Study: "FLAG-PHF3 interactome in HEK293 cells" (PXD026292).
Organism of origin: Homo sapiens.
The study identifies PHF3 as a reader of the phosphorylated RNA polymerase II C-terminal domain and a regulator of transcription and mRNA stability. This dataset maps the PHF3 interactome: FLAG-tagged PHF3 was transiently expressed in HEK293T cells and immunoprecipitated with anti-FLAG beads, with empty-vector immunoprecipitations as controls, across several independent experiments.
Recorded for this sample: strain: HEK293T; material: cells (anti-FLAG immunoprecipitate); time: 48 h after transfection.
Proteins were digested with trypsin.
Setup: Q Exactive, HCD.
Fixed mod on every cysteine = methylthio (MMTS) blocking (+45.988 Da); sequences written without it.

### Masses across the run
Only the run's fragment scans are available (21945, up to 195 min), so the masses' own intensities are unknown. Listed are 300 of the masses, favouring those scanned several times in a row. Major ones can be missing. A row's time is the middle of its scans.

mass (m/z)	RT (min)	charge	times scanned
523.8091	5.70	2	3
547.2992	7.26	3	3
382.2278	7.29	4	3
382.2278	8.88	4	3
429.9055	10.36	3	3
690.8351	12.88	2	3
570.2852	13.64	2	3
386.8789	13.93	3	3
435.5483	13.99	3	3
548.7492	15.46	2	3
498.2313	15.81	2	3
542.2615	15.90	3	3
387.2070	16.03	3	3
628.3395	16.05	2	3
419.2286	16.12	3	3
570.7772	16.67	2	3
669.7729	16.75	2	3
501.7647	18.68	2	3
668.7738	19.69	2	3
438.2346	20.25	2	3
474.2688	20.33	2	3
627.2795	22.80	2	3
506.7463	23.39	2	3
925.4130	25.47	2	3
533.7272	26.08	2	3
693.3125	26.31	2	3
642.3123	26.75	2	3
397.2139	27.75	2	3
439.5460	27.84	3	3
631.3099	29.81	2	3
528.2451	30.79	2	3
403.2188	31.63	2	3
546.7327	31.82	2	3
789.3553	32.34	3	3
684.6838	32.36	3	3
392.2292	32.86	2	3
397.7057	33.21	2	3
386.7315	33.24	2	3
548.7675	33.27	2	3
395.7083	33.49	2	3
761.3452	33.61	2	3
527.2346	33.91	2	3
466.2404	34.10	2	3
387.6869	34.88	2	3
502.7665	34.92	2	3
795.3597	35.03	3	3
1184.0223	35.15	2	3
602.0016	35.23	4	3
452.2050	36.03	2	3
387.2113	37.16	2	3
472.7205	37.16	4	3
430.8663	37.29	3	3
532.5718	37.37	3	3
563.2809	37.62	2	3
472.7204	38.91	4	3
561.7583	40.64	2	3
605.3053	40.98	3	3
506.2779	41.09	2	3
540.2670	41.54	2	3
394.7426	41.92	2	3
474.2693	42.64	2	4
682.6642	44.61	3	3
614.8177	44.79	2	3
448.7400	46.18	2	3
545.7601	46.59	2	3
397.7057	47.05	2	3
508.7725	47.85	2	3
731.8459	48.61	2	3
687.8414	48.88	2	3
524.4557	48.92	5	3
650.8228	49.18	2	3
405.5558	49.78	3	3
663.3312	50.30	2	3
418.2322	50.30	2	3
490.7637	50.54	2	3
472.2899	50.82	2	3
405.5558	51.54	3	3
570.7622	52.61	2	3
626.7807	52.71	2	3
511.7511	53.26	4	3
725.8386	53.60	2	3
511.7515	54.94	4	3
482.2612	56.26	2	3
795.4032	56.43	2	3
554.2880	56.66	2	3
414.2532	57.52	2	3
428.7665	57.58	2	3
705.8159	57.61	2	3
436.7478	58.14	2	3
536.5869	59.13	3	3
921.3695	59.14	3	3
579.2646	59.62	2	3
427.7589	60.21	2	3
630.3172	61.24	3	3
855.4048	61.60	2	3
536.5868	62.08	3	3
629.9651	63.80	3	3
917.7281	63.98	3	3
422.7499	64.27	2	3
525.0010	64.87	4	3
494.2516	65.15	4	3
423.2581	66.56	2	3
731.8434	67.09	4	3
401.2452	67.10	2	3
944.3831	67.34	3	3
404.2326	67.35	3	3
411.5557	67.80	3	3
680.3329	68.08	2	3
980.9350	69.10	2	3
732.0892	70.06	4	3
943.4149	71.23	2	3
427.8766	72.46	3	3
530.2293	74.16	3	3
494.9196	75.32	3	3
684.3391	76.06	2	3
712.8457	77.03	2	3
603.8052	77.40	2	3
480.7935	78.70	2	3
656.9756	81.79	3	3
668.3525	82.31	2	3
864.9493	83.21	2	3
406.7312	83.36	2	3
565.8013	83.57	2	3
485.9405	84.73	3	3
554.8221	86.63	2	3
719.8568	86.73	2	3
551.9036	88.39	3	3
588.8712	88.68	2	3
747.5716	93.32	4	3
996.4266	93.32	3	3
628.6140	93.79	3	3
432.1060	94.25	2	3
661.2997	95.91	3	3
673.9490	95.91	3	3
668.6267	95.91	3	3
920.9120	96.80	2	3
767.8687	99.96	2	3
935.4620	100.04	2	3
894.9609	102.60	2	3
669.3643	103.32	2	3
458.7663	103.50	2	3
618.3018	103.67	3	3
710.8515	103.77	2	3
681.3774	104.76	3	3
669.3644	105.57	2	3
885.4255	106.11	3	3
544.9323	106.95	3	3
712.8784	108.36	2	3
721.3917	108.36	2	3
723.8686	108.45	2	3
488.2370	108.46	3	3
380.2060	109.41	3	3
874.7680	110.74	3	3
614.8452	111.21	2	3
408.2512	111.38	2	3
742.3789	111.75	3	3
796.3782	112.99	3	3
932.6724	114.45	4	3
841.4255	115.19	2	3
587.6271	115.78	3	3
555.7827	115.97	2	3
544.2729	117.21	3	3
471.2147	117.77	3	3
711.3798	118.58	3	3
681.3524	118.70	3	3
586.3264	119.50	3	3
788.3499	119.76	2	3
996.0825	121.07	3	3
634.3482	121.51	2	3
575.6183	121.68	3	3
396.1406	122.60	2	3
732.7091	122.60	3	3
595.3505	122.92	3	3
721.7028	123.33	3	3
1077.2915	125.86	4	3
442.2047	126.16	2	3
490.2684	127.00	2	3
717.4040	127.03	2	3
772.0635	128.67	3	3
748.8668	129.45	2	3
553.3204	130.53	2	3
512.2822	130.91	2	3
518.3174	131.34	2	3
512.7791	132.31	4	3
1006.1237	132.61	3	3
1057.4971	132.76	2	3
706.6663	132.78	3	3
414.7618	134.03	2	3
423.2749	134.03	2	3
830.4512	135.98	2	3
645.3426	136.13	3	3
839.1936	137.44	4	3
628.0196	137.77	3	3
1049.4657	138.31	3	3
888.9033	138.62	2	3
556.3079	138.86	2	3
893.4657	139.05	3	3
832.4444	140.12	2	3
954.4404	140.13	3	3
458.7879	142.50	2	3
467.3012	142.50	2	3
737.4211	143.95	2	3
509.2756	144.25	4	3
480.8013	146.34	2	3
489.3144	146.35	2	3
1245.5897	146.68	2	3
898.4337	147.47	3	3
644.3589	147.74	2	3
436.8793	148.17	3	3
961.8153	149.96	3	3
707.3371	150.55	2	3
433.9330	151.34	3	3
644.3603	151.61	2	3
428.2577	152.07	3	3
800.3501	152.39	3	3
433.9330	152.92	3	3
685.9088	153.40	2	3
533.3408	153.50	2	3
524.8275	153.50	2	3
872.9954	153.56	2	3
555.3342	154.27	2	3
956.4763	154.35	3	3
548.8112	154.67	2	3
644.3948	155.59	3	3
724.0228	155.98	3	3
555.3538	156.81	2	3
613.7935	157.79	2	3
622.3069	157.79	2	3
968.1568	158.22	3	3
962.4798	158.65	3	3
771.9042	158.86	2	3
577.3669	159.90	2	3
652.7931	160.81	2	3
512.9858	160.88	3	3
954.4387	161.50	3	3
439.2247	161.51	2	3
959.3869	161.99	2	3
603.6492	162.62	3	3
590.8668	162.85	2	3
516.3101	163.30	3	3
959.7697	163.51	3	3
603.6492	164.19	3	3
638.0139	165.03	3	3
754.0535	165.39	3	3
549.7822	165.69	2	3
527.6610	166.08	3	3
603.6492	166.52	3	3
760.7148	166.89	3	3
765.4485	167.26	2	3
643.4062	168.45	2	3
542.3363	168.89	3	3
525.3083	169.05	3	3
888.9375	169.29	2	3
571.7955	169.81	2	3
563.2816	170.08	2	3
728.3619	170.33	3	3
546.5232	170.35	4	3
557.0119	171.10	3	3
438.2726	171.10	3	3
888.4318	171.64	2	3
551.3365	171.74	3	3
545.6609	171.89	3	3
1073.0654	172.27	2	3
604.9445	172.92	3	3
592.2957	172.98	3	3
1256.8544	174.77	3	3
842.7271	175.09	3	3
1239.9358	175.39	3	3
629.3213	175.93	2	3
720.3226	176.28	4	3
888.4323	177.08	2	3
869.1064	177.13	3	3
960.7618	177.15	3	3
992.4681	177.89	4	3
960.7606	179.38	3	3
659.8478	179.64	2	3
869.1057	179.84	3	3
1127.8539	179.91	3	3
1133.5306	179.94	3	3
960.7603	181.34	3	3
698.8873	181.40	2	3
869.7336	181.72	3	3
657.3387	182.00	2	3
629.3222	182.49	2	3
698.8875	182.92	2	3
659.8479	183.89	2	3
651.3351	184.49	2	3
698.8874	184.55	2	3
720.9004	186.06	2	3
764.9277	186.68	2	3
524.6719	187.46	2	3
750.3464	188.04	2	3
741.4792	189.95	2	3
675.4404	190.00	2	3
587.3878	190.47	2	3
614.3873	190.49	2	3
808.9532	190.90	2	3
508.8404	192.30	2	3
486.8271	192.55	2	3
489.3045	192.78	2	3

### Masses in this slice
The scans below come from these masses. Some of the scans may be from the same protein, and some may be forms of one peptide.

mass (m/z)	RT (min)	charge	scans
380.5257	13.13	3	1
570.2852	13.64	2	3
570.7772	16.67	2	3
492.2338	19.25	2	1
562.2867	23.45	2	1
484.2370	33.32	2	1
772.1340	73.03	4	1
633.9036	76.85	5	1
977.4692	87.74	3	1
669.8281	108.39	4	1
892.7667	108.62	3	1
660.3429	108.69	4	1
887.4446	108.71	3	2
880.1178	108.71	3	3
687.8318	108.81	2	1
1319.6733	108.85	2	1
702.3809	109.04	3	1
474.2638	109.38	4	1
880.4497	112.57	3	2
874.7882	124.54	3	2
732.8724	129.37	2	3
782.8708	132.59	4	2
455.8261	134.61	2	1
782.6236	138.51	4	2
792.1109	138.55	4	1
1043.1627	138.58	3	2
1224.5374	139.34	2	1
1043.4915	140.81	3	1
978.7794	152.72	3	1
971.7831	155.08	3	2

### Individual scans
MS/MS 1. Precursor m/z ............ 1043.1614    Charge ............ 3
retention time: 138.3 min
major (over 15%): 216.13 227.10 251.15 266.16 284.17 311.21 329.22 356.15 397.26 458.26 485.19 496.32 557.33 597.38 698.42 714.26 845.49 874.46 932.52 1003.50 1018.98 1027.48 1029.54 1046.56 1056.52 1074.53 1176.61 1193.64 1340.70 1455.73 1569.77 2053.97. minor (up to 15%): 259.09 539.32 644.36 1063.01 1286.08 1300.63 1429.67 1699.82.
Ion assignments: 284.17 y2; 397.26 y3; 496.32 y4; 597.38 y5; 698.42 y6; 845.49 y7; 932.52 y8; 1046.56 y9; 1193.64 y10; 1340.70 y11; 1455.73 y12; 1569.77 y13; 2053.97 y17; 1027.48 y17(2+); 1063.01 y18(2+); 1286.08 y22(2+); 216.13 b2; 329.22 b3; 458.26 b4; 557.33 b5; 644.36 b6; 874.46 b8; 1003.50 b9; 1074.53 b10; 1300.63 b12; 1429.67 b13; 266.16 y2-H2O; 1029.54 y9-NH3; 1176.61 y10-NH3; 1018.98 y17-NH3(2+); 311.21 b3-H2O; 539.32 b5-H2O; 1056.52 b10-H2O; 227.10 internal PE; 251.15 internal LH; 259.09 internal EE; 356.15 internal PEE; 485.19 internal PEEE; 714.26 internal PEEEND
Best candidate: SKIEVSTEEAPEEENDFFNSFTTVLHK, 0.99
Protein: PHD finger protein 3 (PHF3, Q92576)

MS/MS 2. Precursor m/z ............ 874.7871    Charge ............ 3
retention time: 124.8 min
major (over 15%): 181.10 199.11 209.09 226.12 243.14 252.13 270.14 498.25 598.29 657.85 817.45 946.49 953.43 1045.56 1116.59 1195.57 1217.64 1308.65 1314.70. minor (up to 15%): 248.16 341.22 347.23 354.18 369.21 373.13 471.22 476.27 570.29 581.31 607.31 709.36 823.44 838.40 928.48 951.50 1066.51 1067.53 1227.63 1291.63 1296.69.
Ion assignments: 248.16 y2; 347.23 y3; 476.27 y4; 607.31 y5; 817.45 y7; 946.49 y8; 1045.56 y9; 1116.59 y10; 1217.64 y11; 1314.70 y12; 657.85 y12(2+); 243.14 b2; 823.44 b7; 951.50 b8; 1195.57 b10; 598.29 b10(2+); 1308.65 b11; 928.48 y8-H2O; 1296.69 y12-H2O; 226.12 b2-NH3; 1291.63 b11-NH3; 181.10 internal PT-H2O; 199.11 internal PT; 252.13 internal PTA-H2O; 270.14 internal PTA; 354.18 internal PQQ; 369.21 internal PTAV; 373.13 internal QED; 471.22 internal EPLM; 498.25 internal PTAVE; 570.29 internal PLMEV; 581.31 internal PQQNL; 709.36 internal PQQNLQ
Best candidate: NKPQQNLQEDLPTAVEPLMEVTK, 0.99
Protein: PHD finger protein 3 (PHF3, Q92576)

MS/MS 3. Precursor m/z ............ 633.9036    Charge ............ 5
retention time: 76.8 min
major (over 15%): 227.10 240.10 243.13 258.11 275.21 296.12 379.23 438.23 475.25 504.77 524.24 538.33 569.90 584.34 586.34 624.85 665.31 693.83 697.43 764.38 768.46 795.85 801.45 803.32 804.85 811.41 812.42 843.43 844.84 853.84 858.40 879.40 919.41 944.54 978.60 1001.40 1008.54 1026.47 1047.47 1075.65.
Ion assignments: 275.21 y2; 584.34 y5; 697.43 y6; 768.46 y7; 978.60 y9; 1075.65 y10; 538.33 y10(2+); 803.32 b14(2+); 853.84 b15(2+); 804.85 b15-H3PO4(2+); 844.84 b15-H2O(2+); 1001.40 b18-H2O(2+); 227.10 internal PE; 379.23 internal APPI; 438.23 internal PPDK
Best candidate: RQHSACASTS[+79.9663]HIAETPESAPPIALPPDKK, 0.25; alternatively RQHSACAS[+79.9663]TSHIAETPESAPPIALPPDKK, 0.25; alternatively RQHS[+79.9663]ACASTSHIAETPESAPPIALPPDKK, 0.25
The fragments leave the site open.
Protein: PHD finger protein 3 (PHF3, Q92576), if the peptide is right

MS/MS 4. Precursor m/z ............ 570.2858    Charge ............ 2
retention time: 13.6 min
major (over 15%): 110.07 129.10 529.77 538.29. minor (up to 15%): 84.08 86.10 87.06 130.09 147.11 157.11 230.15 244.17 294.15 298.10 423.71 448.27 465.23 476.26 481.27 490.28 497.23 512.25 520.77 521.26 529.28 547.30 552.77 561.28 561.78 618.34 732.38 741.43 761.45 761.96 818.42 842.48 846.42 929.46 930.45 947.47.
Ion assignments: 147.11 y1; 294.15 y2; 476.26 b4; 547.30 b5; 618.34 b6; 732.38 b7; 846.42 b8; 423.71 b8(2+); 497.23 b9(2+); 129.10 y1-H2O; 130.09 y1-NH3; 230.15 y2-CH4SO; 929.46 b9-CH4SO; 448.27 a4; 818.42 a8; 538.29 parent-CH4SO(2+); 561.28 parent-H2O(2+); 561.78 parent-NH3(2+); 84.08 imm K-NH3; 87.06 imm N
Best candidate: RYGVAANNM[+15.9949]K, 0.99
Protein: PHD finger protein 3 (PHF3, Q92576)

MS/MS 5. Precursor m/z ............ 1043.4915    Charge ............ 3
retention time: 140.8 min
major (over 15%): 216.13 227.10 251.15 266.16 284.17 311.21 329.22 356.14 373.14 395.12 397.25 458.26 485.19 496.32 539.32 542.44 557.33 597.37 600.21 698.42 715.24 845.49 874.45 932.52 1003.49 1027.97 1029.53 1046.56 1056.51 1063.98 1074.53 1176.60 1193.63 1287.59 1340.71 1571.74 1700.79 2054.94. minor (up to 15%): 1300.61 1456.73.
Compared with scan 1, this peptide measures about 0.99 Da heavier. Shared peaks include scan 1's y4, y5, y6, y7, y8, y9, y10 and y11. Moved by the same mass, divided by the ion's charge: that scan's y17 to 2054.94, y17(2+) to 1027.97.
Ion assignments: 284.17 y2; 397.25 y3; 496.32 y4; 597.37 y5; 698.42 y6; 845.49 y7; 932.52 y8; 1046.56 y9; 1193.63 y10; 1340.71 y11; 2054.94 y17; 1027.97 y17(2+); 216.13 b2; 329.22 b3; 458.26 b4; 557.33 b5; 874.45 b8; 1003.49 b9; 1074.53 b10; 1300.61 b12; 266.16 y2-H2O; 1029.53 y9-NH3; 1176.60 y10-NH3; 311.21 b3-H2O; 539.32 b5-H2O; 1056.51 b10-H2O; 227.10 internal PE; 251.15 internal LH; 356.14 internal PEE; 485.19 internal PEEE; 600.21 internal PEEEN[+0.9840]; 715.24 internal PEEEN[+0.9840]D
Best candidate: SKIEVSTEEAPEEEN[+0.9840]DFFNSFTTVLHK, 0.90
Protein: PHD finger protein 3 (PHF3, Q92576)

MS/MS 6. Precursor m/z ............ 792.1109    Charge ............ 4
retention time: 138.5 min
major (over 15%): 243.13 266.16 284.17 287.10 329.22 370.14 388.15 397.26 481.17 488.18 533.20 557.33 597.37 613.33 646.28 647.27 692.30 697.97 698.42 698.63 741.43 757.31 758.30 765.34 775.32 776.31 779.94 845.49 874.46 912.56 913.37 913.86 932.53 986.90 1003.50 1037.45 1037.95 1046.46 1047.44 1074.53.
Relative to scan 1, this peptide measures about 37.95 Da heavier. The peaks in common include scan 1's b9, b10, y2, y3, y5, y6, y7 and y8. Moved by the same mass, divided by the ion's charge: scan 1's y17(2+) to 1046.46.
Ion assignments: 284.17 y2; 397.26 y3; 597.37 y5; 698.42 y6; 845.49 y7; 932.53 y8; 1046.46 y17(2+); 697.97 y17(3+); 329.22 b3; 557.33 b5; 874.46 b8; 1003.50 b9; 1074.53 b10; 913.37 b16(2+); 986.90 b17(2+); 266.16 y2-H2O; 1037.45 y17-H2O(2+); 1037.95 y17-NH3(2+); 243.13 internal IE
Best candidate: SKIEVSTEEAPEEENDFFNSFTTVLHK with a calcium ion in place of two protons (+37.947 Da) (unlocalised), 0.90
Protein: PHD finger protein 3 (PHF3, Q92576)

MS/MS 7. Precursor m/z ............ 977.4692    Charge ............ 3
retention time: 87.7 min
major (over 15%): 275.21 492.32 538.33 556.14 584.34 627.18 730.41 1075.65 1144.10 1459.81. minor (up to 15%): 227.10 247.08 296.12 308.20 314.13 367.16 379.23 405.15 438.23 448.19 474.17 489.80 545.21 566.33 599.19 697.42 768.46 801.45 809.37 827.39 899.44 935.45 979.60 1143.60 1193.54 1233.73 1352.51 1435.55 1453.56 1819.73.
Ion assignments: 275.21 y2; 584.34 y5; 697.42 y6; 768.46 y7; 489.80 y9(2+); 1075.65 y10; 538.33 y10(2+); 1233.73 y12; 1459.81 y14; 730.41 y14(2+); 1143.60 y22(2+); 566.33 y5-H2O; 227.10 internal PE; 296.12 internal PES-H2O; 308.20 internal PPI; 314.13 internal PES; 379.23 internal APPI; 438.23 internal PPDK; 492.32 internal PPIAL; 1144.10 y22(2+) iso1
Best candidate: Q[+0.9840]HSACASTSHIAETPESAPPIALPPDKK, 0.70; alternatively QHSACASTSHIAETPESAPPIALPPDKK with an M+1 precursor, 0.20
A deamidated peptide is hard to tell from a heavier isotope of the unmodified one.
Protein: PHD finger protein 3 (PHF3, Q92576)

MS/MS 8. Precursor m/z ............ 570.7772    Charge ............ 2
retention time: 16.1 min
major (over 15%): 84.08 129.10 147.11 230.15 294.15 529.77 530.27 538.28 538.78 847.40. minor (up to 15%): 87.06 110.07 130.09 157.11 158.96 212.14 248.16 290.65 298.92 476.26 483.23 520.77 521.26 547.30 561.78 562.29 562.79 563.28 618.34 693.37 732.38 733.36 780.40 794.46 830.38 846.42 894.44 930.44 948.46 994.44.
Compared with scan 4, the neutral mass is about 0.98 Da heavier. Shared peaks include that scan's b4, b5, b6, b7, y1 and y2. Moved by the same mass: scan 4's b8 to 847.40.
Ion assignments: 147.11 y1; 294.15 y2; 476.26 b4; 547.30 b5; 618.34 b6; 732.38 b7; 847.40 b8; 994.44 b9; 129.10 y1-H2O; 130.09 y1-NH3; 230.15 y2-CH4SO; 530.27 b5-NH3; 830.38 b8-NH3; 930.44 b9-CH4SO; 538.78 parent-CH4SO(2+); 561.78 parent-H2O(2+); 84.08 imm K-NH3; 87.06 imm N
Best candidate: RYGVAANN[+0.9840]M[+15.9949]K, 0.98
Protein: PHD finger protein 3 (PHF3, Q92576)

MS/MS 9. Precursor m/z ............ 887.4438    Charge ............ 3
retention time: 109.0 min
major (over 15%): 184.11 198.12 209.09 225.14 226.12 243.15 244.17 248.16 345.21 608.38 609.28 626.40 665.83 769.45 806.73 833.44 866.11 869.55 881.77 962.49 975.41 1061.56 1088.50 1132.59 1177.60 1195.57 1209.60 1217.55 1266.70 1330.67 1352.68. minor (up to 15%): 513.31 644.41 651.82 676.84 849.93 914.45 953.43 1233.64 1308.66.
Ion assignments: -
Best candidate: unassigned

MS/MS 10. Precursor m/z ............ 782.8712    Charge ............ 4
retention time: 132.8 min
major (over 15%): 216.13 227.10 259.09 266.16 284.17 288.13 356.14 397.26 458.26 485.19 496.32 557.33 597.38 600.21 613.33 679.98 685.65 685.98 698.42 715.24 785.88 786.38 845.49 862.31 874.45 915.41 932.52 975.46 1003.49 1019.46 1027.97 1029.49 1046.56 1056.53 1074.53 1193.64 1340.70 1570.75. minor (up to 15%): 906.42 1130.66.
The same neutral mass as scan 5, in a different charge state, but 8 min earlier. Shared peaks include that scan's y3, y4, y6, y7, y8, y9, y11 and y17(2+).
Ion assignments: 284.17 y2; 397.26 y3; 496.32 y4; 698.42 y6; 845.49 y7; 932.52 y8; 1046.56 y9; 1340.70 y11; 1570.75 y13; 785.88 y13(2+); 1027.97 y17(2+); 685.65 y17(3+); 216.13 b2; 458.26 b4; 557.33 b5; 874.45 b8; 1003.49 b9; 1074.53 b10; 266.16 y2-H2O; 906.42 y15-NH3(2+); 1019.46 y17-NH3(2+); 1056.53 b10-H2O; 227.10 internal PE; 259.09 internal EE; 356.14 internal PEE; 485.19 internal PEEE; 600.21 internal PEEEN[+0.9840]; 715.24 internal PEEEN[+0.9840]D; 685.98 y17(3+) iso1; 786.38 y13(2+) iso1
Best candidate: SKIEVSTEEAPEEEN[+0.9840]DFFNSFTTVLHK, 0.95
Protein: PHD finger protein 3 (PHF3, Q92576)

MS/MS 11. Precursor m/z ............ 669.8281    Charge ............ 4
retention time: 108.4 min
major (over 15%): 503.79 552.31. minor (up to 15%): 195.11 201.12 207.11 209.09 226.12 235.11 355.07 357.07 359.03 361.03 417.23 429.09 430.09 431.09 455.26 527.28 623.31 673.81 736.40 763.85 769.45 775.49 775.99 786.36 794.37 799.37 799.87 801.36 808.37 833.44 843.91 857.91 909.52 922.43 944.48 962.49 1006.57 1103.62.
Ion assignments: 623.31 y5; 736.40 y6; 833.44 y7; 417.23 y7(2+); 962.49 y8; 673.81 b11(2+); 808.37 b14(2+); 857.91 b15(2+); 922.43 b16(2+); 769.45 y7-CH4SO; 944.48 y8-H2O; 226.12 b2-NH3; 763.85 b13-H2O(2+); 799.37 b14-H2O(2+); 799.87 b14-NH3(2+)
Best candidate: NKPQQNLQEDLPTAVEPLM[+15.9949]EVTK, carrying a calcium ion in place of two protons (+37.947 Da) at an undetermined site, 0.40
Protein: PHD finger protein 3 (PHF3, Q92576), if the peptide is right

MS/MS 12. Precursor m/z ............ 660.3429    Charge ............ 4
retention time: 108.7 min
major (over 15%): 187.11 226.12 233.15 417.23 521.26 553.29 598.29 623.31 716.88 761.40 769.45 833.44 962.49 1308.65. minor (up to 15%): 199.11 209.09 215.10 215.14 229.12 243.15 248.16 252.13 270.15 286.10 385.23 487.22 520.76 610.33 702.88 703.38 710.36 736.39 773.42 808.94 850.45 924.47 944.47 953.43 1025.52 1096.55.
Against scan 2, this peptide measures about 16.00 Da heavier. The peaks in common include scan 2's b2, b10(2+), b11 and y2. Shifted by that mass: that scan's y5 to 623.31, y7 to 833.44, y8 to 962.49.
Ion assignments: 248.16 y2; 623.31 y5; 736.39 y6; 833.44 y7; 417.23 y7(2+); 962.49 y8; 243.15 b2; 710.36 b6; 598.29 b10(2+); 1308.65 b11; 769.45 y7-CH4SO; 385.23 y7-CH4SO(2+); 944.47 y8-H2O; 226.12 b2-NH3; 199.11 internal PT; 229.12 internal DL; 252.13 internal PTA-H2O; 270.15 internal PTA; 487.22 internal EPLM[+15.9949]
Best candidate: NKPQQNLQEDLPTAVEPLM[+15.9949]EVTK, 0.90
Protein: PHD finger protein 3 (PHF3, Q92576)

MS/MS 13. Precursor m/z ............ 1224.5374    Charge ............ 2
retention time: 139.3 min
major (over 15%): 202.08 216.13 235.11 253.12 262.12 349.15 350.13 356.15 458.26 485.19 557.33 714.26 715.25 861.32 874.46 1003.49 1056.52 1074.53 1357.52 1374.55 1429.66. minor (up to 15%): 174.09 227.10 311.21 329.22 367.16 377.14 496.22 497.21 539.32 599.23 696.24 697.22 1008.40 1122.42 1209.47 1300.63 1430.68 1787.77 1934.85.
Against scan 1, this peptide measures about 679.40 Da lighter. The peaks in common include scan 1's b3, b4, b5, b8, b9, b10, b12 and b13. Moved by the same mass: scan 1's y8 to 253.12 (y2 here), y9 to 367.16 (y3 here), y17 to 1374.55 (y11 here).
Ion assignments: 253.12 y2; 367.16 y3; 1374.55 y11; 216.13 b2; 329.22 b3; 458.26 b4; 557.33 b5; 874.46 b8; 1003.49 b9; 1074.53 b10; 1300.63 b12; 1429.66 b13; 1787.77 b16; 1934.85 b17; 235.11 y2-H2O; 349.15 y3-H2O; 350.13 y3-NH3; 496.22 y4-H2O; 497.21 y4-NH3; 1357.52 y11-NH3; 311.21 b3-H2O; 539.32 b5-H2O; 1056.52 b10-H2O; 174.09 internal NS-CO; 202.08 internal NS; 227.10 internal PE; 262.12 internal FN; 356.15 internal PEE; 377.14 internal NDF; 485.19 internal PEEE; 599.23 internal PEEEN; 714.26 internal PEEEND
Best candidate: SKIEVSTEEAPEEENDFFNSF, 0.99
Protein: PHD finger protein 3 (PHF3, Q92576)

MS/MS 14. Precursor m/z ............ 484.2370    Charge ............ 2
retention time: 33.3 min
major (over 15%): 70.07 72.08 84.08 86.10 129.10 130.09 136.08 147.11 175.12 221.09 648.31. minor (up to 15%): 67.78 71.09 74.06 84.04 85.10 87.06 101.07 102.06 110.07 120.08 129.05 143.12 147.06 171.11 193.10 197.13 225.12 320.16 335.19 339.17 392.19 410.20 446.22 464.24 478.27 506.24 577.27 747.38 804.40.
Ion assignments: 147.11 y1; 392.19 y3; 506.24 y4; 577.27 y5; 648.31 y6; 747.38 y7; 804.40 y8; 221.09 b2; 320.16 b3; 129.10 y1-H2O; 130.09 y1-NH3; 193.10 a2; 143.12 internal VA-CO; 171.11 internal VA; 72.08 imm V; 84.08 imm K-NH3; 87.06 imm N; 136.08 imm Y
Best candidate: YGVAANNMK, 0.99
Protein: PHD finger protein 3 (PHF3, Q92576)

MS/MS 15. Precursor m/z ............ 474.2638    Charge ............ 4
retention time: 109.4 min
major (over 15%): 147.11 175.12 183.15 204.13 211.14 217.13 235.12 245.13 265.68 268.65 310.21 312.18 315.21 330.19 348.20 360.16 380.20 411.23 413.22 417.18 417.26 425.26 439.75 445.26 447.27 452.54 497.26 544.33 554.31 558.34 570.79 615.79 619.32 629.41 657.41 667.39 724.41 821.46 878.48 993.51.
Ion assignments: 175.12 y1; 312.18 y2; 425.26 y3; 554.31 y4; 667.39 y5; 724.41 y6; 821.46 y7; 411.23 y7(2+); 878.48 y8; 439.75 y8(2+); 993.51 y9; 497.26 y9(2+); 570.79 y10(2+); 619.32 y11(2+); 413.22 y11(3+); 211.14 b2; 348.20 b3; 445.26 b4; 558.34 b5; 657.41 b6; 268.65 y4-H2O(2+); 330.19 b3-H2O; 183.15 a2; 417.26 a4; 629.41 a6; 217.13 internal PF-CO; 235.12 internal PH; 245.13 internal PF; 310.21 internal PLV; 360.16 internal PFD; 417.18 internal PFDG; 447.27 internal HPLV; 544.33 internal PHPLV
Best candidate: IPHPLVPFDGPGLELHR, 0.99
Protein: PHD finger protein 3 (PHF3, Q92576)

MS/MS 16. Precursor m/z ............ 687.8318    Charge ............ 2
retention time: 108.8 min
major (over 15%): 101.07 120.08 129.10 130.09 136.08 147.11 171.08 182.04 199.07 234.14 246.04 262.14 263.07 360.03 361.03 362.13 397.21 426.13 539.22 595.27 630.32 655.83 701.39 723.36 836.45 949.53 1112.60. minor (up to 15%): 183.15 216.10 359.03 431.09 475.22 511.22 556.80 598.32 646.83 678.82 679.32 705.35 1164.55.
Ion assignments: 147.11 y1; 723.36 y7; 836.45 y8; 949.53 y9; 1112.60 y10; 556.80 y10(2+); 630.32 y11(2+); 263.07 b2; 426.13 b3; 539.22 b4; 129.10 y1-H2O; 130.09 y1-NH3; 705.35 y7-H2O; 598.32 y11-CH4SO(2+); 199.07 b2-CH4SO; 362.13 b3-CH4SO; 475.22 b4-CH4SO; 1164.55 b11-CH4SO; 511.22 a4; 655.83 parent-CH4SO(2+); 678.82 parent-H2O(2+); 679.32 parent-NH3(2+); 136.08 imm Y
Best candidate: DM[+15.9949]YLIPLGATDK, carrying a sodium ion in place of a proton (+21.982 Da) at an undetermined site, 0.90
Protein: PHD finger protein 3 (PHF3, Q92576)

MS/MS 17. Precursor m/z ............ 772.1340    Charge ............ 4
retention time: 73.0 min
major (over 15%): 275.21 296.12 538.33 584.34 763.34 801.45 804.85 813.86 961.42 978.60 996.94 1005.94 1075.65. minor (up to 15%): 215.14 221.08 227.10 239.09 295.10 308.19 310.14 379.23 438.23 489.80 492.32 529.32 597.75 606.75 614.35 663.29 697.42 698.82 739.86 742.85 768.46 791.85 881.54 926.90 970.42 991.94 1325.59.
Ion assignments: 275.21 y2; 584.34 y5; 697.42 y6; 768.46 y7; 978.60 y9; 489.80 y9(2+); 1075.65 y10; 538.33 y10(2+); 606.75 b11(2+); 1325.59 b12; 663.29 b12(2+); 698.82 b13(2+); 763.34 b14(2+); 813.86 b15(2+); 926.90 b17(2+); 970.42 b18(2+); 1005.94 b19(2+); 529.32 y10-H2O(2+); 597.75 b11-H2O(2+); 804.85 b15-H2O(2+); 961.42 b18-H2O(2+); 996.94 b19-H2O(2+); 227.10 internal PE; 308.19 internal PPI; 310.14 internal PPD; 379.23 internal APPI; 438.23 internal PPDK; 492.32 internal PPIAL
Best candidate: RQHSACASTSHIAETPESAPPIALPPDKK, 0.99
Protein: PHD finger protein 3 (PHF3, Q92576)

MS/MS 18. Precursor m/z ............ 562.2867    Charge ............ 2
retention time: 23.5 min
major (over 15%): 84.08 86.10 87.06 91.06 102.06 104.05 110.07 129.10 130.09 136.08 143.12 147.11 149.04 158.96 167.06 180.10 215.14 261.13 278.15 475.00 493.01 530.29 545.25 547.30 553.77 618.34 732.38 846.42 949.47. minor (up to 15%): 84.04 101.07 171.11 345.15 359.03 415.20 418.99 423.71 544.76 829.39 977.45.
Compared with scan 4, the neutral mass is about 16.00 Da lighter. Recurring here: scan 4's b5, b6, b7, b8, b8(2+) and y1. Shifted by that mass: scan 4's y2 to 278.15.
Ion assignments: 147.11 y1; 278.15 y2; 547.30 b5; 618.34 b6; 732.38 b7; 846.42 b8; 423.71 b8(2+); 977.45 b9; 129.10 y1-H2O; 130.09 y1-NH3; 261.13 y2-NH3; 829.39 b8-NH3; 415.20 b8-NH3(2+); 949.47 a9; 553.77 parent-NH3(2+); 143.12 internal VA-CO; 171.11 internal VA; 84.08 imm K-NH3; 87.06 imm N; 104.05 imm M; 136.08 imm Y
Best candidate: RYGVAANNMK, 0.99
Protein: PHD finger protein 3 (PHF3, Q92576)

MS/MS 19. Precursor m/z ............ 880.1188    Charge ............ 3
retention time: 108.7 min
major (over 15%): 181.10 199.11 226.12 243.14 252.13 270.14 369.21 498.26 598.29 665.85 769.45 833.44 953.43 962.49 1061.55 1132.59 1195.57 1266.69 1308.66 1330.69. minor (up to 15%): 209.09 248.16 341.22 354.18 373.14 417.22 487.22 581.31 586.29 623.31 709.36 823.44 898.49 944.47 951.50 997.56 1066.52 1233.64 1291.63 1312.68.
Same neutral mass as scan 12, at another charge and at about the same time. The peaks in common include scan 12's b2, b10(2+), b11, y2, y5, y7, y7(2+) and y8.
Ion assignments: 248.16 y2; 623.31 y5; 833.44 y7; 417.22 y7(2+); 962.49 y8; 1061.55 y9; 1132.59 y10; 1233.64 y11; 1330.69 y12; 665.85 y12(2+); 243.14 b2; 823.44 b7; 951.50 b8; 1195.57 b10; 598.29 b10(2+); 1308.66 b11; 769.45 y7-CH4SO; 898.49 y8-CH4SO; 944.47 y8-H2O; 997.56 y9-CH4SO; 1266.69 y12-CH4SO; 1312.68 y12-H2O; 226.12 b2-NH3; 1291.63 b11-NH3; 181.10 internal PT-H2O; 199.11 internal PT; 252.13 internal PTA-H2O; 270.14 internal PTA; 354.18 internal PQQ; 369.21 internal PTAV; 373.14 internal QED; 487.22 internal EPLM[+15.9949]; 498.26 internal PTAVE; 581.31 internal PQQNL; 586.29 internal PLM[+15.9949]EV; 709.36 internal PQQNLQ
Best candidate: NKPQQNLQEDLPTAVEPLM[+15.9949]EVTK, 0.99
Protein: PHD finger protein 3 (PHF3, Q92576)

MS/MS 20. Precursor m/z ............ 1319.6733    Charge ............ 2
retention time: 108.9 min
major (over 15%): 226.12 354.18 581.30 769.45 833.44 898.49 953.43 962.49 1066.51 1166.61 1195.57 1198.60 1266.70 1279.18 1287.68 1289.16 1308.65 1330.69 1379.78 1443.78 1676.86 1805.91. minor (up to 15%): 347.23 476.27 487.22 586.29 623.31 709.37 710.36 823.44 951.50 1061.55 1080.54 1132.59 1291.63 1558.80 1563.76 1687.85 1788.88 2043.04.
Same neutral mass as scan 19, in a different charge state and at about the same time. Recurring here: scan 19's b10, b11, y5, y7, y8, y9, y10 and y12.
Ion assignments: 347.23 y3; 476.27 y4; 623.31 y5; 833.44 y7; 962.49 y8; 1061.55 y9; 1132.59 y10; 1330.69 y12; 1443.78 y13; 1558.80 y14; 1687.85 y15; 2043.04 y18; 1198.60 y21(2+); 710.36 b6; 823.44 b7; 951.50 b8; 1080.54 b9; 1195.57 b10; 1308.65 b11; 1676.86 b15; 1805.91 b16; 769.45 y7-CH4SO; 898.49 y8-CH4SO; 1266.70 y12-CH4SO; 1379.78 y13-CH4SO; 1166.61 y21-CH4SO(2+); 226.12 b2-NH3; 1291.63 b11-NH3; 1788.88 b16-NH3; 354.18 internal PQQ; 487.22 internal EPLM[+15.9949]; 581.30 internal PQQNL; 586.29 internal PLM[+15.9949]EV; 709.37 internal PQQNLQ
Best candidate: NKPQQNLQEDLPTAVEPLM[+15.9949]EVTK, 0.99
Protein: PHD finger protein 3 (PHF3, Q92576)

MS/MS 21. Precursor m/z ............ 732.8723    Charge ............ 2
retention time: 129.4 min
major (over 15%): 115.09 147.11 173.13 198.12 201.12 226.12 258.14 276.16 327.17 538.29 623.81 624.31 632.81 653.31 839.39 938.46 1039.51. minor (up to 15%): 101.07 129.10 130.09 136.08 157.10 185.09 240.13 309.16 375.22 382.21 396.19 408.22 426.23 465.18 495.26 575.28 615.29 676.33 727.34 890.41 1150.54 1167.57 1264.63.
Ion assignments: 147.11 y1; 276.16 y2; 375.22 y3; 538.29 y4; 653.31 y5; 839.39 y6; 938.46 y7; 1039.51 y8; 1167.57 y9; 1264.63 y10; 632.81 y10(2+); 676.33 y11(2+); 201.12 b2; 426.23 b4; 129.10 y1-H2O; 130.09 y1-NH3; 258.14 y2-H2O; 1150.54 y9-NH3; 575.28 y9-H2O(2+); 623.81 y10-H2O(2+); 624.31 y10-NH3(2+); 408.22 b4-H2O; 173.13 a2; 157.10 internal SP-CO; 185.09 internal SP; 198.12 internal PQ-CO; 226.12 internal PQ; 309.16 internal PQT-H2O; 327.17 internal PQT; 465.18 internal WDY; 727.34 internal PQTVWD; 101.07 imm Q; 136.08 imm Y
Best candidate: ISPQTVWDYVEK, 0.99
Protein: PHD finger protein 3 (PHF3, Q92576)

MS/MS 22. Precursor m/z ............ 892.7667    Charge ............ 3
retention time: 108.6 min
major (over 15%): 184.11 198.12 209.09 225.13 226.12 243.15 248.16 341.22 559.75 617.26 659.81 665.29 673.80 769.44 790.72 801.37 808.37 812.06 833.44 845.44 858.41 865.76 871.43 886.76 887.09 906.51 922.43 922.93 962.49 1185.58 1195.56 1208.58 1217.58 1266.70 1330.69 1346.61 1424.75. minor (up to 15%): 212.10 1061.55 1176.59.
Ion assignments: 248.16 y2; 833.44 y7; 962.49 y8; 1061.55 y9; 1330.69 y12; 1217.58 y21(2+); 812.06 y21(3+); 243.15 b2; 559.75 b9(2+); 617.26 b10(2+); 1346.61 b11; 673.80 b11(2+); 808.37 b14(2+); 922.43 b16(2+); 769.44 y7-CH4SO; 1266.70 y12-CH4SO; 1185.58 y21-CH4SO(2+); 1208.58 y21-H2O(2+); 225.13 b2-H2O; 226.12 b2-NH3; 665.29 b11-NH3(2+); 871.43 parent-CH4SO(3+); 886.76 parent-H2O(3+); 887.09 parent-NH3(3+); 922.93 b16(2+) iso1
Best candidate: NKPQQNLQEDLPTAVEPLM[+15.9949]EVTK with a calcium ion in place of two protons (+37.947 Da) (unlocalised), 0.40
Protein: PHD finger protein 3 (PHF3, Q92576), if the peptide is right

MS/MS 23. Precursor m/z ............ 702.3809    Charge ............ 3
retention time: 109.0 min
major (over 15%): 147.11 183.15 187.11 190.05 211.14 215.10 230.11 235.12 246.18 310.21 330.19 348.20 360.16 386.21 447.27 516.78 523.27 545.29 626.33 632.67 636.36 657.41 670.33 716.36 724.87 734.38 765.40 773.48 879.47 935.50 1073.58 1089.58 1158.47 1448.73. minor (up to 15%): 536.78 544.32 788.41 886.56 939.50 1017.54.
Against scan 15, the neutral mass is about 211.09 Da heavier. Shared peaks include that scan's b2, b3 and b6. Moved by the same mass: that scan's y1 to 386.21 (y3 here), y2 to 523.27 (y4 here), y3 to 636.36 (y5 here), y4 to 765.40 (y6 here), y6 to 935.50 (y8 here).
Ion assignments: 230.11 y2; 386.21 y3; 523.27 y4; 636.36 y5; 765.40 y6; 935.50 y8; 516.78 y9(2+); 1089.58 y10; 545.29 y10(2+); 1448.73 y13; 724.87 y13(2+); 879.47 y16(2+); 211.14 b2; 348.20 b3; 657.41 b6; 1073.58 b10; 536.78 y10-NH3(2+); 716.36 y13-NH3(2+); 939.50 y17-NH3(2+); 330.19 b3-H2O; 183.15 a2; 235.12 internal PH; 310.21 internal PLV; 360.16 internal PFD; 447.27 internal HPLV; 544.32 internal PHPLV
Best candidate: IPHPLVPFDGPGLELHRPN, 0.99
Protein: PHD finger protein 3 (PHF3, Q92576)

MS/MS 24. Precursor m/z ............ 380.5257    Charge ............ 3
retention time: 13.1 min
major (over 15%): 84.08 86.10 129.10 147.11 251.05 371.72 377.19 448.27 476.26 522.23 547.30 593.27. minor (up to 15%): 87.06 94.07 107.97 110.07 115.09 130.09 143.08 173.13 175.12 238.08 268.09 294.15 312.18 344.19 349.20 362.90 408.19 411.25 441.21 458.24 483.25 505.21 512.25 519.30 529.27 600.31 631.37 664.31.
The same neutral mass as scan 4, at another charge. Shared peaks include that scan's b4, b5, y1 and y2.
Ion assignments: 147.11 y1; 294.15 y2; 408.19 y3; 522.23 y4; 593.27 y5; 664.31 y6; 377.19 b3; 476.26 b4; 547.30 b5; 129.10 y1-H2O; 130.09 y1-NH3; 344.19 y3-CH4SO; 458.24 y4-CH4SO; 505.21 y4-NH3; 529.27 y5-CH4SO; 600.31 y6-CH4SO; 349.20 a3; 448.27 a4; 519.30 a5; 84.08 imm K-NH3; 87.06 imm N
Best candidate: RYGVAANNM[+15.9949]K, 0.99
Protein: PHD finger protein 3 (PHF3, Q92576)

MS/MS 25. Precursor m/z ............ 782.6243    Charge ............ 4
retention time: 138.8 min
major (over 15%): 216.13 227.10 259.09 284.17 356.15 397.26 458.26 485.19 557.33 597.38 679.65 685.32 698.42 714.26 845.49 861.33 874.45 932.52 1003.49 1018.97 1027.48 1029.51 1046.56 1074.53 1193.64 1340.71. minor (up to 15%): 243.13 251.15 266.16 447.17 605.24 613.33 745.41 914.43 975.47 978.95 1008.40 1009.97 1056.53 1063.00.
The same neutral mass as scan 1, at another charge and at about the same time. The peaks in common include scan 1's y6, y7, y8, y9, y10, y11, y17(2+) and y18(2+).
Ion assignments: 284.17 y2; 397.26 y3; 698.42 y6; 845.49 y7; 932.52 y8; 1046.56 y9; 1193.64 y10; 1340.71 y11; 914.43 y15(2+); 978.95 y16(2+); 1027.48 y17(2+); 685.32 y17(3+); 1063.00 y18(2+); 216.13 b2; 458.26 b4; 557.33 b5; 745.41 b7; 874.45 b8; 1003.49 b9; 1074.53 b10; 266.16 y2-H2O; 1018.97 y17-NH3(2+); 1056.53 b10-H2O; 227.10 internal PE; 243.13 internal IE; 251.15 internal LH; 259.09 internal EE; 356.15 internal PEE; 447.17 internal STEE; 485.19 internal PEEE; 714.26 internal PEEEND
Best candidate: SKIEVSTEEAPEEENDFFNSFTTVLHK, 0.99
Protein: PHD finger protein 3 (PHF3, Q92576)

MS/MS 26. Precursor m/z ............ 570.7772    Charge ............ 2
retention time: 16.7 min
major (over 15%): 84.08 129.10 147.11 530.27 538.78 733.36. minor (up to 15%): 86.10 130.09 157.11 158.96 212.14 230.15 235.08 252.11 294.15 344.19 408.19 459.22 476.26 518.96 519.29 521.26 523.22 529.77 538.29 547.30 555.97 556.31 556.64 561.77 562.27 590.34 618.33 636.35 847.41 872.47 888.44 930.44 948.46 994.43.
Same precursor as scan 8. A modification may sit on another residue here, which would move the fragments between the two sites. Recurring here: scan 8's b4, b5, b6, b8, b9, y1 and y2.
Ion assignments: 147.11 y1; 294.15 y2; 408.19 y3; 523.22 y4; 476.26 b4; 547.30 b5; 618.33 b6; 733.36 b7; 847.41 b8; 994.43 b9; 129.10 y1-H2O; 130.09 y1-NH3; 230.15 y2-CH4SO; 344.19 y3-CH4SO; 459.22 y4-CH4SO; 930.44 b9-CH4SO; 590.34 a6; 538.78 parent-CH4SO(2+); 561.77 parent-H2O(2+); 562.27 parent-NH3(2+); 84.08 imm K-NH3
Best candidate: RYGVAAN[+0.9840]NM[+15.9949]K, 0.99
Protein: PHD finger protein 3 (PHF3, Q92576)

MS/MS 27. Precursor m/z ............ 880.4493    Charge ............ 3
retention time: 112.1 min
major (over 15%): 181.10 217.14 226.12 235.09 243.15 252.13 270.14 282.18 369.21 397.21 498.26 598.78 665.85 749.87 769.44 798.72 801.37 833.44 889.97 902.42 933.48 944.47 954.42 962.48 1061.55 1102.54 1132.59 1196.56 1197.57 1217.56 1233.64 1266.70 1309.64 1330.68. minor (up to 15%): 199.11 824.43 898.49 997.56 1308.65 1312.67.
Compared with scan 12, the neutral mass is about 0.98 Da heavier. The peaks in common include scan 12's b2, y7 and y8. Moved by the same mass, divided by the ion's charge: that scan's b10(2+) to 598.78, b11 to 1309.64.
Ion assignments: 833.44 y7; 962.48 y8; 1061.55 y9; 1132.59 y10; 1233.64 y11; 1330.68 y12; 665.85 y12(2+); 243.15 b2; 824.43 b7; 1196.56 b10; 598.78 b10(2+); 1309.64 b11; 769.44 y7-CH4SO; 898.49 y8-CH4SO; 944.47 y8-H2O; 997.56 y9-CH4SO; 1266.70 y12-CH4SO; 226.12 b2-NH3; 181.10 internal PT-H2O; 199.11 internal PT; 252.13 internal PTA-H2O; 270.14 internal PTA; 369.21 internal PTAV; 397.21 internal AVEP; 498.26 internal PTAVE; 1197.57 b10 iso1
Best candidate: NKPQQN[+0.9840]LQEDLPTAVEPLM[+15.9949]EVTK, 0.55; alternatively NKPQQ[+0.9840]NLQEDLPTAVEPLM[+15.9949]EVTK, 0.15; alternatively NKPQ[+0.9840]QNLQEDLPTAVEPLM[+15.9949]EVTK, 0.15
The fragments leave the site open.
Protein: PHD finger protein 3 (PHF3, Q92576)

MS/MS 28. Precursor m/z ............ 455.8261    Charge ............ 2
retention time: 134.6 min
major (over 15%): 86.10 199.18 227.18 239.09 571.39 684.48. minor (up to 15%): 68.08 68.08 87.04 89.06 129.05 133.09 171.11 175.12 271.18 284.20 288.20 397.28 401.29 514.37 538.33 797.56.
Ion assignments: 175.12 y1; 288.20 y2; 401.29 y3; 514.37 y4; 571.39 y5; 684.48 y6; 797.56 y7; 227.18 b2; 397.28 b4; 271.18 y2-NH3; 199.18 a2; 171.11 internal LG; 284.20 internal LLG; 86.10 imm L/I
Best candidate: LLLGLIIR, 0.99
Protein: PHD finger protein 3 (PHF3, Q92576)

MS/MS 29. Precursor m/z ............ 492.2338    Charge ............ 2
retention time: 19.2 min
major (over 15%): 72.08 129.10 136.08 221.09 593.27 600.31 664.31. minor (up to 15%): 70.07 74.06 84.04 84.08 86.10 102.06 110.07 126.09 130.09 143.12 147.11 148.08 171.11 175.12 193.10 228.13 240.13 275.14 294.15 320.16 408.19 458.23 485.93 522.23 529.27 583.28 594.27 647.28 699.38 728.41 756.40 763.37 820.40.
Relative to scan 14, this peptide measures about 15.99 Da heavier. Recurring here: scan 14's b2, b3 and y1. Moved by the same mass: that scan's y3 to 408.19, y4 to 522.23, y5 to 593.27, y6 to 664.31, y7 to 763.37.
Ion assignments: 147.11 y1; 294.15 y2; 408.19 y3; 522.23 y4; 593.27 y5; 664.31 y6; 763.37 y7; 820.40 y8; 221.09 b2; 320.16 b3; 129.10 y1-H2O; 130.09 y1-NH3; 458.23 y4-CH4SO; 529.27 y5-CH4SO; 600.31 y6-CH4SO; 647.28 y6-NH3; 756.40 y8-CH4SO; 193.10 a2; 143.12 internal VA-CO; 171.11 internal VA; 228.13 internal GVA; 72.08 imm V; 84.08 imm K-NH3; 136.08 imm Y
Best candidate: YGVAANNM[+15.9949]K, 0.99
Protein: PHD finger protein 3 (PHF3, Q92576)

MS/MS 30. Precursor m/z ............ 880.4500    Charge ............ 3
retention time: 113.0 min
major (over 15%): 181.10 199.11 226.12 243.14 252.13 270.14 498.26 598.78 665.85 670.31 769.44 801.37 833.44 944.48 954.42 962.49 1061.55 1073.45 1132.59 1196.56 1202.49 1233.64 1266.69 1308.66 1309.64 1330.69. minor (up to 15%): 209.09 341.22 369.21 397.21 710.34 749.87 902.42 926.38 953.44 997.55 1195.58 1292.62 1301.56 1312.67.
Ion assignments: 833.44 y7; 962.49 y8; 1061.55 y9; 1132.59 y10; 1233.64 y11; 1330.69 y12; 665.85 y12(2+); 243.14 b2; 598.78 b10(2+); 1309.64 b11; 769.44 y7-CH4SO; 944.48 y8-H2O; 997.55 y9-CH4SO; 1266.69 y12-CH4SO; 1312.67 y12-H2O; 226.12 b2-NH3; 1292.62 b11-NH3; 181.10 internal PT-H2O; 199.11 internal PT; 252.13 internal PTA-H2O; 270.14 internal PTA; 369.21 internal PTAV; 397.21 internal AVEP; 498.26 internal PTAVE
Best candidate: NKPQQN[+0.9840]LQEDLPTAVEPLM[+15.9949]EVTK, 0.35; alternatively NKPQQNLQEDLPTAVEPLM[+15.9949]EVTK with an M+1 precursor, 0.20; alternatively NKPQQNLQ[+0.9840]EDLPTAVEPLM[+15.9949]EVTK, 0.10; alternatively NKPQQ[+0.9840]NLQEDLPTAVEPLM[+15.9949]EVTK, 0.10
Protein: PHD finger protein 3 (PHF3, Q92576), if the peptide is right

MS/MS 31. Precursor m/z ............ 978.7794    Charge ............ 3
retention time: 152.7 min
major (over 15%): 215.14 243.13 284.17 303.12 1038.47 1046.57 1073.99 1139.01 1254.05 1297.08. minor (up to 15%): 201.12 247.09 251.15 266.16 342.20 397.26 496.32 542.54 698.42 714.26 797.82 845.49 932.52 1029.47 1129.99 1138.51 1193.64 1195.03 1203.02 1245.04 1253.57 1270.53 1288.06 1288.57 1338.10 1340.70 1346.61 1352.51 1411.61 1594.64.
Compared with scan 1, the neutral mass is about 193.15 Da lighter. The peaks in common include scan 1's y3, y4, y6, y7, y8, y9, y10 and y11.
Ion assignments: 284.17 y2; 397.26 y3; 496.32 y4; 698.42 y6; 845.49 y7; 932.52 y8; 1046.57 y9; 1193.64 y10; 1340.70 y11; 1038.47 y17(2+); 1073.99 y18(2+); 1138.51 y19(2+); 1203.02 y20(2+); 1253.57 y21(2+); 1297.08 y22(2+); 1346.61 y23(2+); 243.13 b2; 342.20 b3; 1594.64 b14; 266.16 y2-H2O; 1029.47 y17-H2O(2+); 1129.99 y19-NH3(2+); 1245.04 y21-NH3(2+); 1288.06 y22-H2O(2+); 1288.57 y22-NH3(2+); 1338.10 y23-NH3(2+); 215.14 a2; 201.12 internal TV; 251.15 internal LH; 1139.01 y19(2+) iso1
Best candidate: IEVSTEEAPEEENDFFNSFTTVLHK plus a sodium ion in place of a proton (+21.982 Da), site not determined, 0.90
Protein: PHD finger protein 3 (PHF3, Q92576)

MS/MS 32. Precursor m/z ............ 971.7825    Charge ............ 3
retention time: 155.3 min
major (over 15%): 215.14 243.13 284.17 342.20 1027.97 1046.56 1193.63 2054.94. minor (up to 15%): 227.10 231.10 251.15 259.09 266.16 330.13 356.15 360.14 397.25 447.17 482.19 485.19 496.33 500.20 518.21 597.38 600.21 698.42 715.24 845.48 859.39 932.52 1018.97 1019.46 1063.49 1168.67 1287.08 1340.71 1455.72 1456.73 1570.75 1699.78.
Compared with scan 5, the neutral mass is about 215.13 Da lighter. Recurring here: that scan's y6, y7, y8, y9, y10, y11, y17 and y17(2+). Shifted by that mass: that scan's b4 to 243.13 (b2 here), b5 to 342.20 (b3 here), b10 to 859.39 (b8 here).
Ion assignments: 284.17 y2; 397.25 y3; 496.33 y4; 597.38 y5; 698.42 y6; 845.48 y7; 932.52 y8; 1046.56 y9; 1193.63 y10; 1340.71 y11; 1455.72 y12; 1570.75 y13; 1699.78 y14; 2054.94 y17; 1027.97 y17(2+); 1063.49 y18(2+); 243.13 b2; 342.20 b3; 859.39 b8; 266.16 y2-H2O; 1018.97 y17-H2O(2+); 1019.46 y17-NH3(2+); 215.14 a2; 227.10 internal PE; 231.10 internal TE; 251.15 internal LH; 259.09 internal EE; 330.13 internal EEA; 356.15 internal PEE; 360.14 internal TEE; 447.17 internal STEE; 485.19 internal PEEE; 600.21 internal PEEEN[+0.9840]; 715.24 internal PEEEN[+0.9840]D; 1456.73 y12 iso1
Best candidate: IEVSTEEAPEEEN[+0.9840]DFFNSFTTVLHK, 0.98
Protein: PHD finger protein 3 (PHF3, Q92576)

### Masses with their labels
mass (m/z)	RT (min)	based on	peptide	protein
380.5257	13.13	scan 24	RYGVAANNM[+15.9949]K	PHF3
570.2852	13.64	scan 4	RYGVAANNM[+15.9949]K	PHF3
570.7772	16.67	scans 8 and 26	RYGVAAN[+0.9840]NM[+15.9949]K	PHF3
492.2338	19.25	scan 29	YGVAANNM[+15.9949]K	PHF3
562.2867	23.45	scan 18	RYGVAANNMK	PHF3
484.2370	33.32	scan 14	YGVAANNMK	PHF3
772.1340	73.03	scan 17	RQHSACASTSHIAETPESAPPIALPPDKK	PHF3
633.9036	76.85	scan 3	RQHSACASTS[+79.9663]HIAETPESAPPIALPPDKK (only a guess)	PHF3, if the peptide is right
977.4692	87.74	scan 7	Q[+0.9840]HSACASTSHIAETPESAPPIALPPDKK (uncertain)	PHF3
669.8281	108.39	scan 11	NKPQQNLQEDLPTAVEPLM[+15.9949]EVTK, carrying a calcium ion in place of two protons (+37.947 Da) at an undetermined site (only a guess)	PHF3, if the peptide is right
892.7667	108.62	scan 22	NKPQQNLQEDLPTAVEPLM[+15.9949]EVTK plus a calcium ion in place of two protons (+37.947 Da), site not determined (only a guess)	PHF3, if the peptide is right
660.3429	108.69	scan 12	NKPQQNLQEDLPTAVEPLM[+15.9949]EVTK	PHF3
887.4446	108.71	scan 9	not assigned	-
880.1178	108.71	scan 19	NKPQQNLQEDLPTAVEPLM[+15.9949]EVTK	PHF3
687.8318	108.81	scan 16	DM[+15.9949]YLIPLGATDK + a sodium ion in place of a proton (+21.982 Da) (site open)	PHF3
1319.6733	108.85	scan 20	NKPQQNLQEDLPTAVEPLM[+15.9949]EVTK	PHF3
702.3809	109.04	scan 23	IPHPLVPFDGPGLELHRPN	PHF3
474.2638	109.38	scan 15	IPHPLVPFDGPGLELHR	PHF3
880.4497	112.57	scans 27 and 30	NKPQQN[+0.9840]LQEDLPTAVEPLM[+15.9949]EVTK (site uncertain)	PHF3
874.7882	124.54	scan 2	NKPQQNLQEDLPTAVEPLMEVTK	PHF3
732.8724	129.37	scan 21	ISPQTVWDYVEK	PHF3
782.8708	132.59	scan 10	SKIEVSTEEAPEEEN[+0.9840]DFFNSFTTVLHK	PHF3
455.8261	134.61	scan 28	LLLGLIIR	PHF3
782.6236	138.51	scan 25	SKIEVSTEEAPEEENDFFNSFTTVLHK	PHF3
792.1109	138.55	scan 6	SKIEVSTEEAPEEENDFFNSFTTVLHK and a calcium ion in place of two protons (+37.947 Da), position not fixed by the fragments	PHF3
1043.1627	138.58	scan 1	SKIEVSTEEAPEEENDFFNSFTTVLHK	PHF3
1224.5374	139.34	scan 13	SKIEVSTEEAPEEENDFFNSF	PHF3
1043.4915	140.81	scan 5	SKIEVSTEEAPEEEN[+0.9840]DFFNSFTTVLHK	PHF3
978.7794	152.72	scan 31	IEVSTEEAPEEENDFFNSFTTVLHK plus a sodium ion in place of a proton (+21.982 Da), site not determined	PHF3
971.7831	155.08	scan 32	IEVSTEEAPEEEN[+0.9840]DFFNSFTTVLHK	PHF3

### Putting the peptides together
- Scans 1, 2, 4, 5, 6, 7, 8, 10, 12, 13, 14, 15, 16, 17, 18, 19, 20, 21, 23, 24, 25, 26, 27, 28, 29, 31 and 32: 13 peptides of PHD finger protein 3 (PHF3, Q92576). These scans cover residues 1249-1260, 1297-1306, 1310-1348, 1353-1408 and 1411-1433 of its 2039 residues. Scans 3, 11, 22 and 30 may belong here too.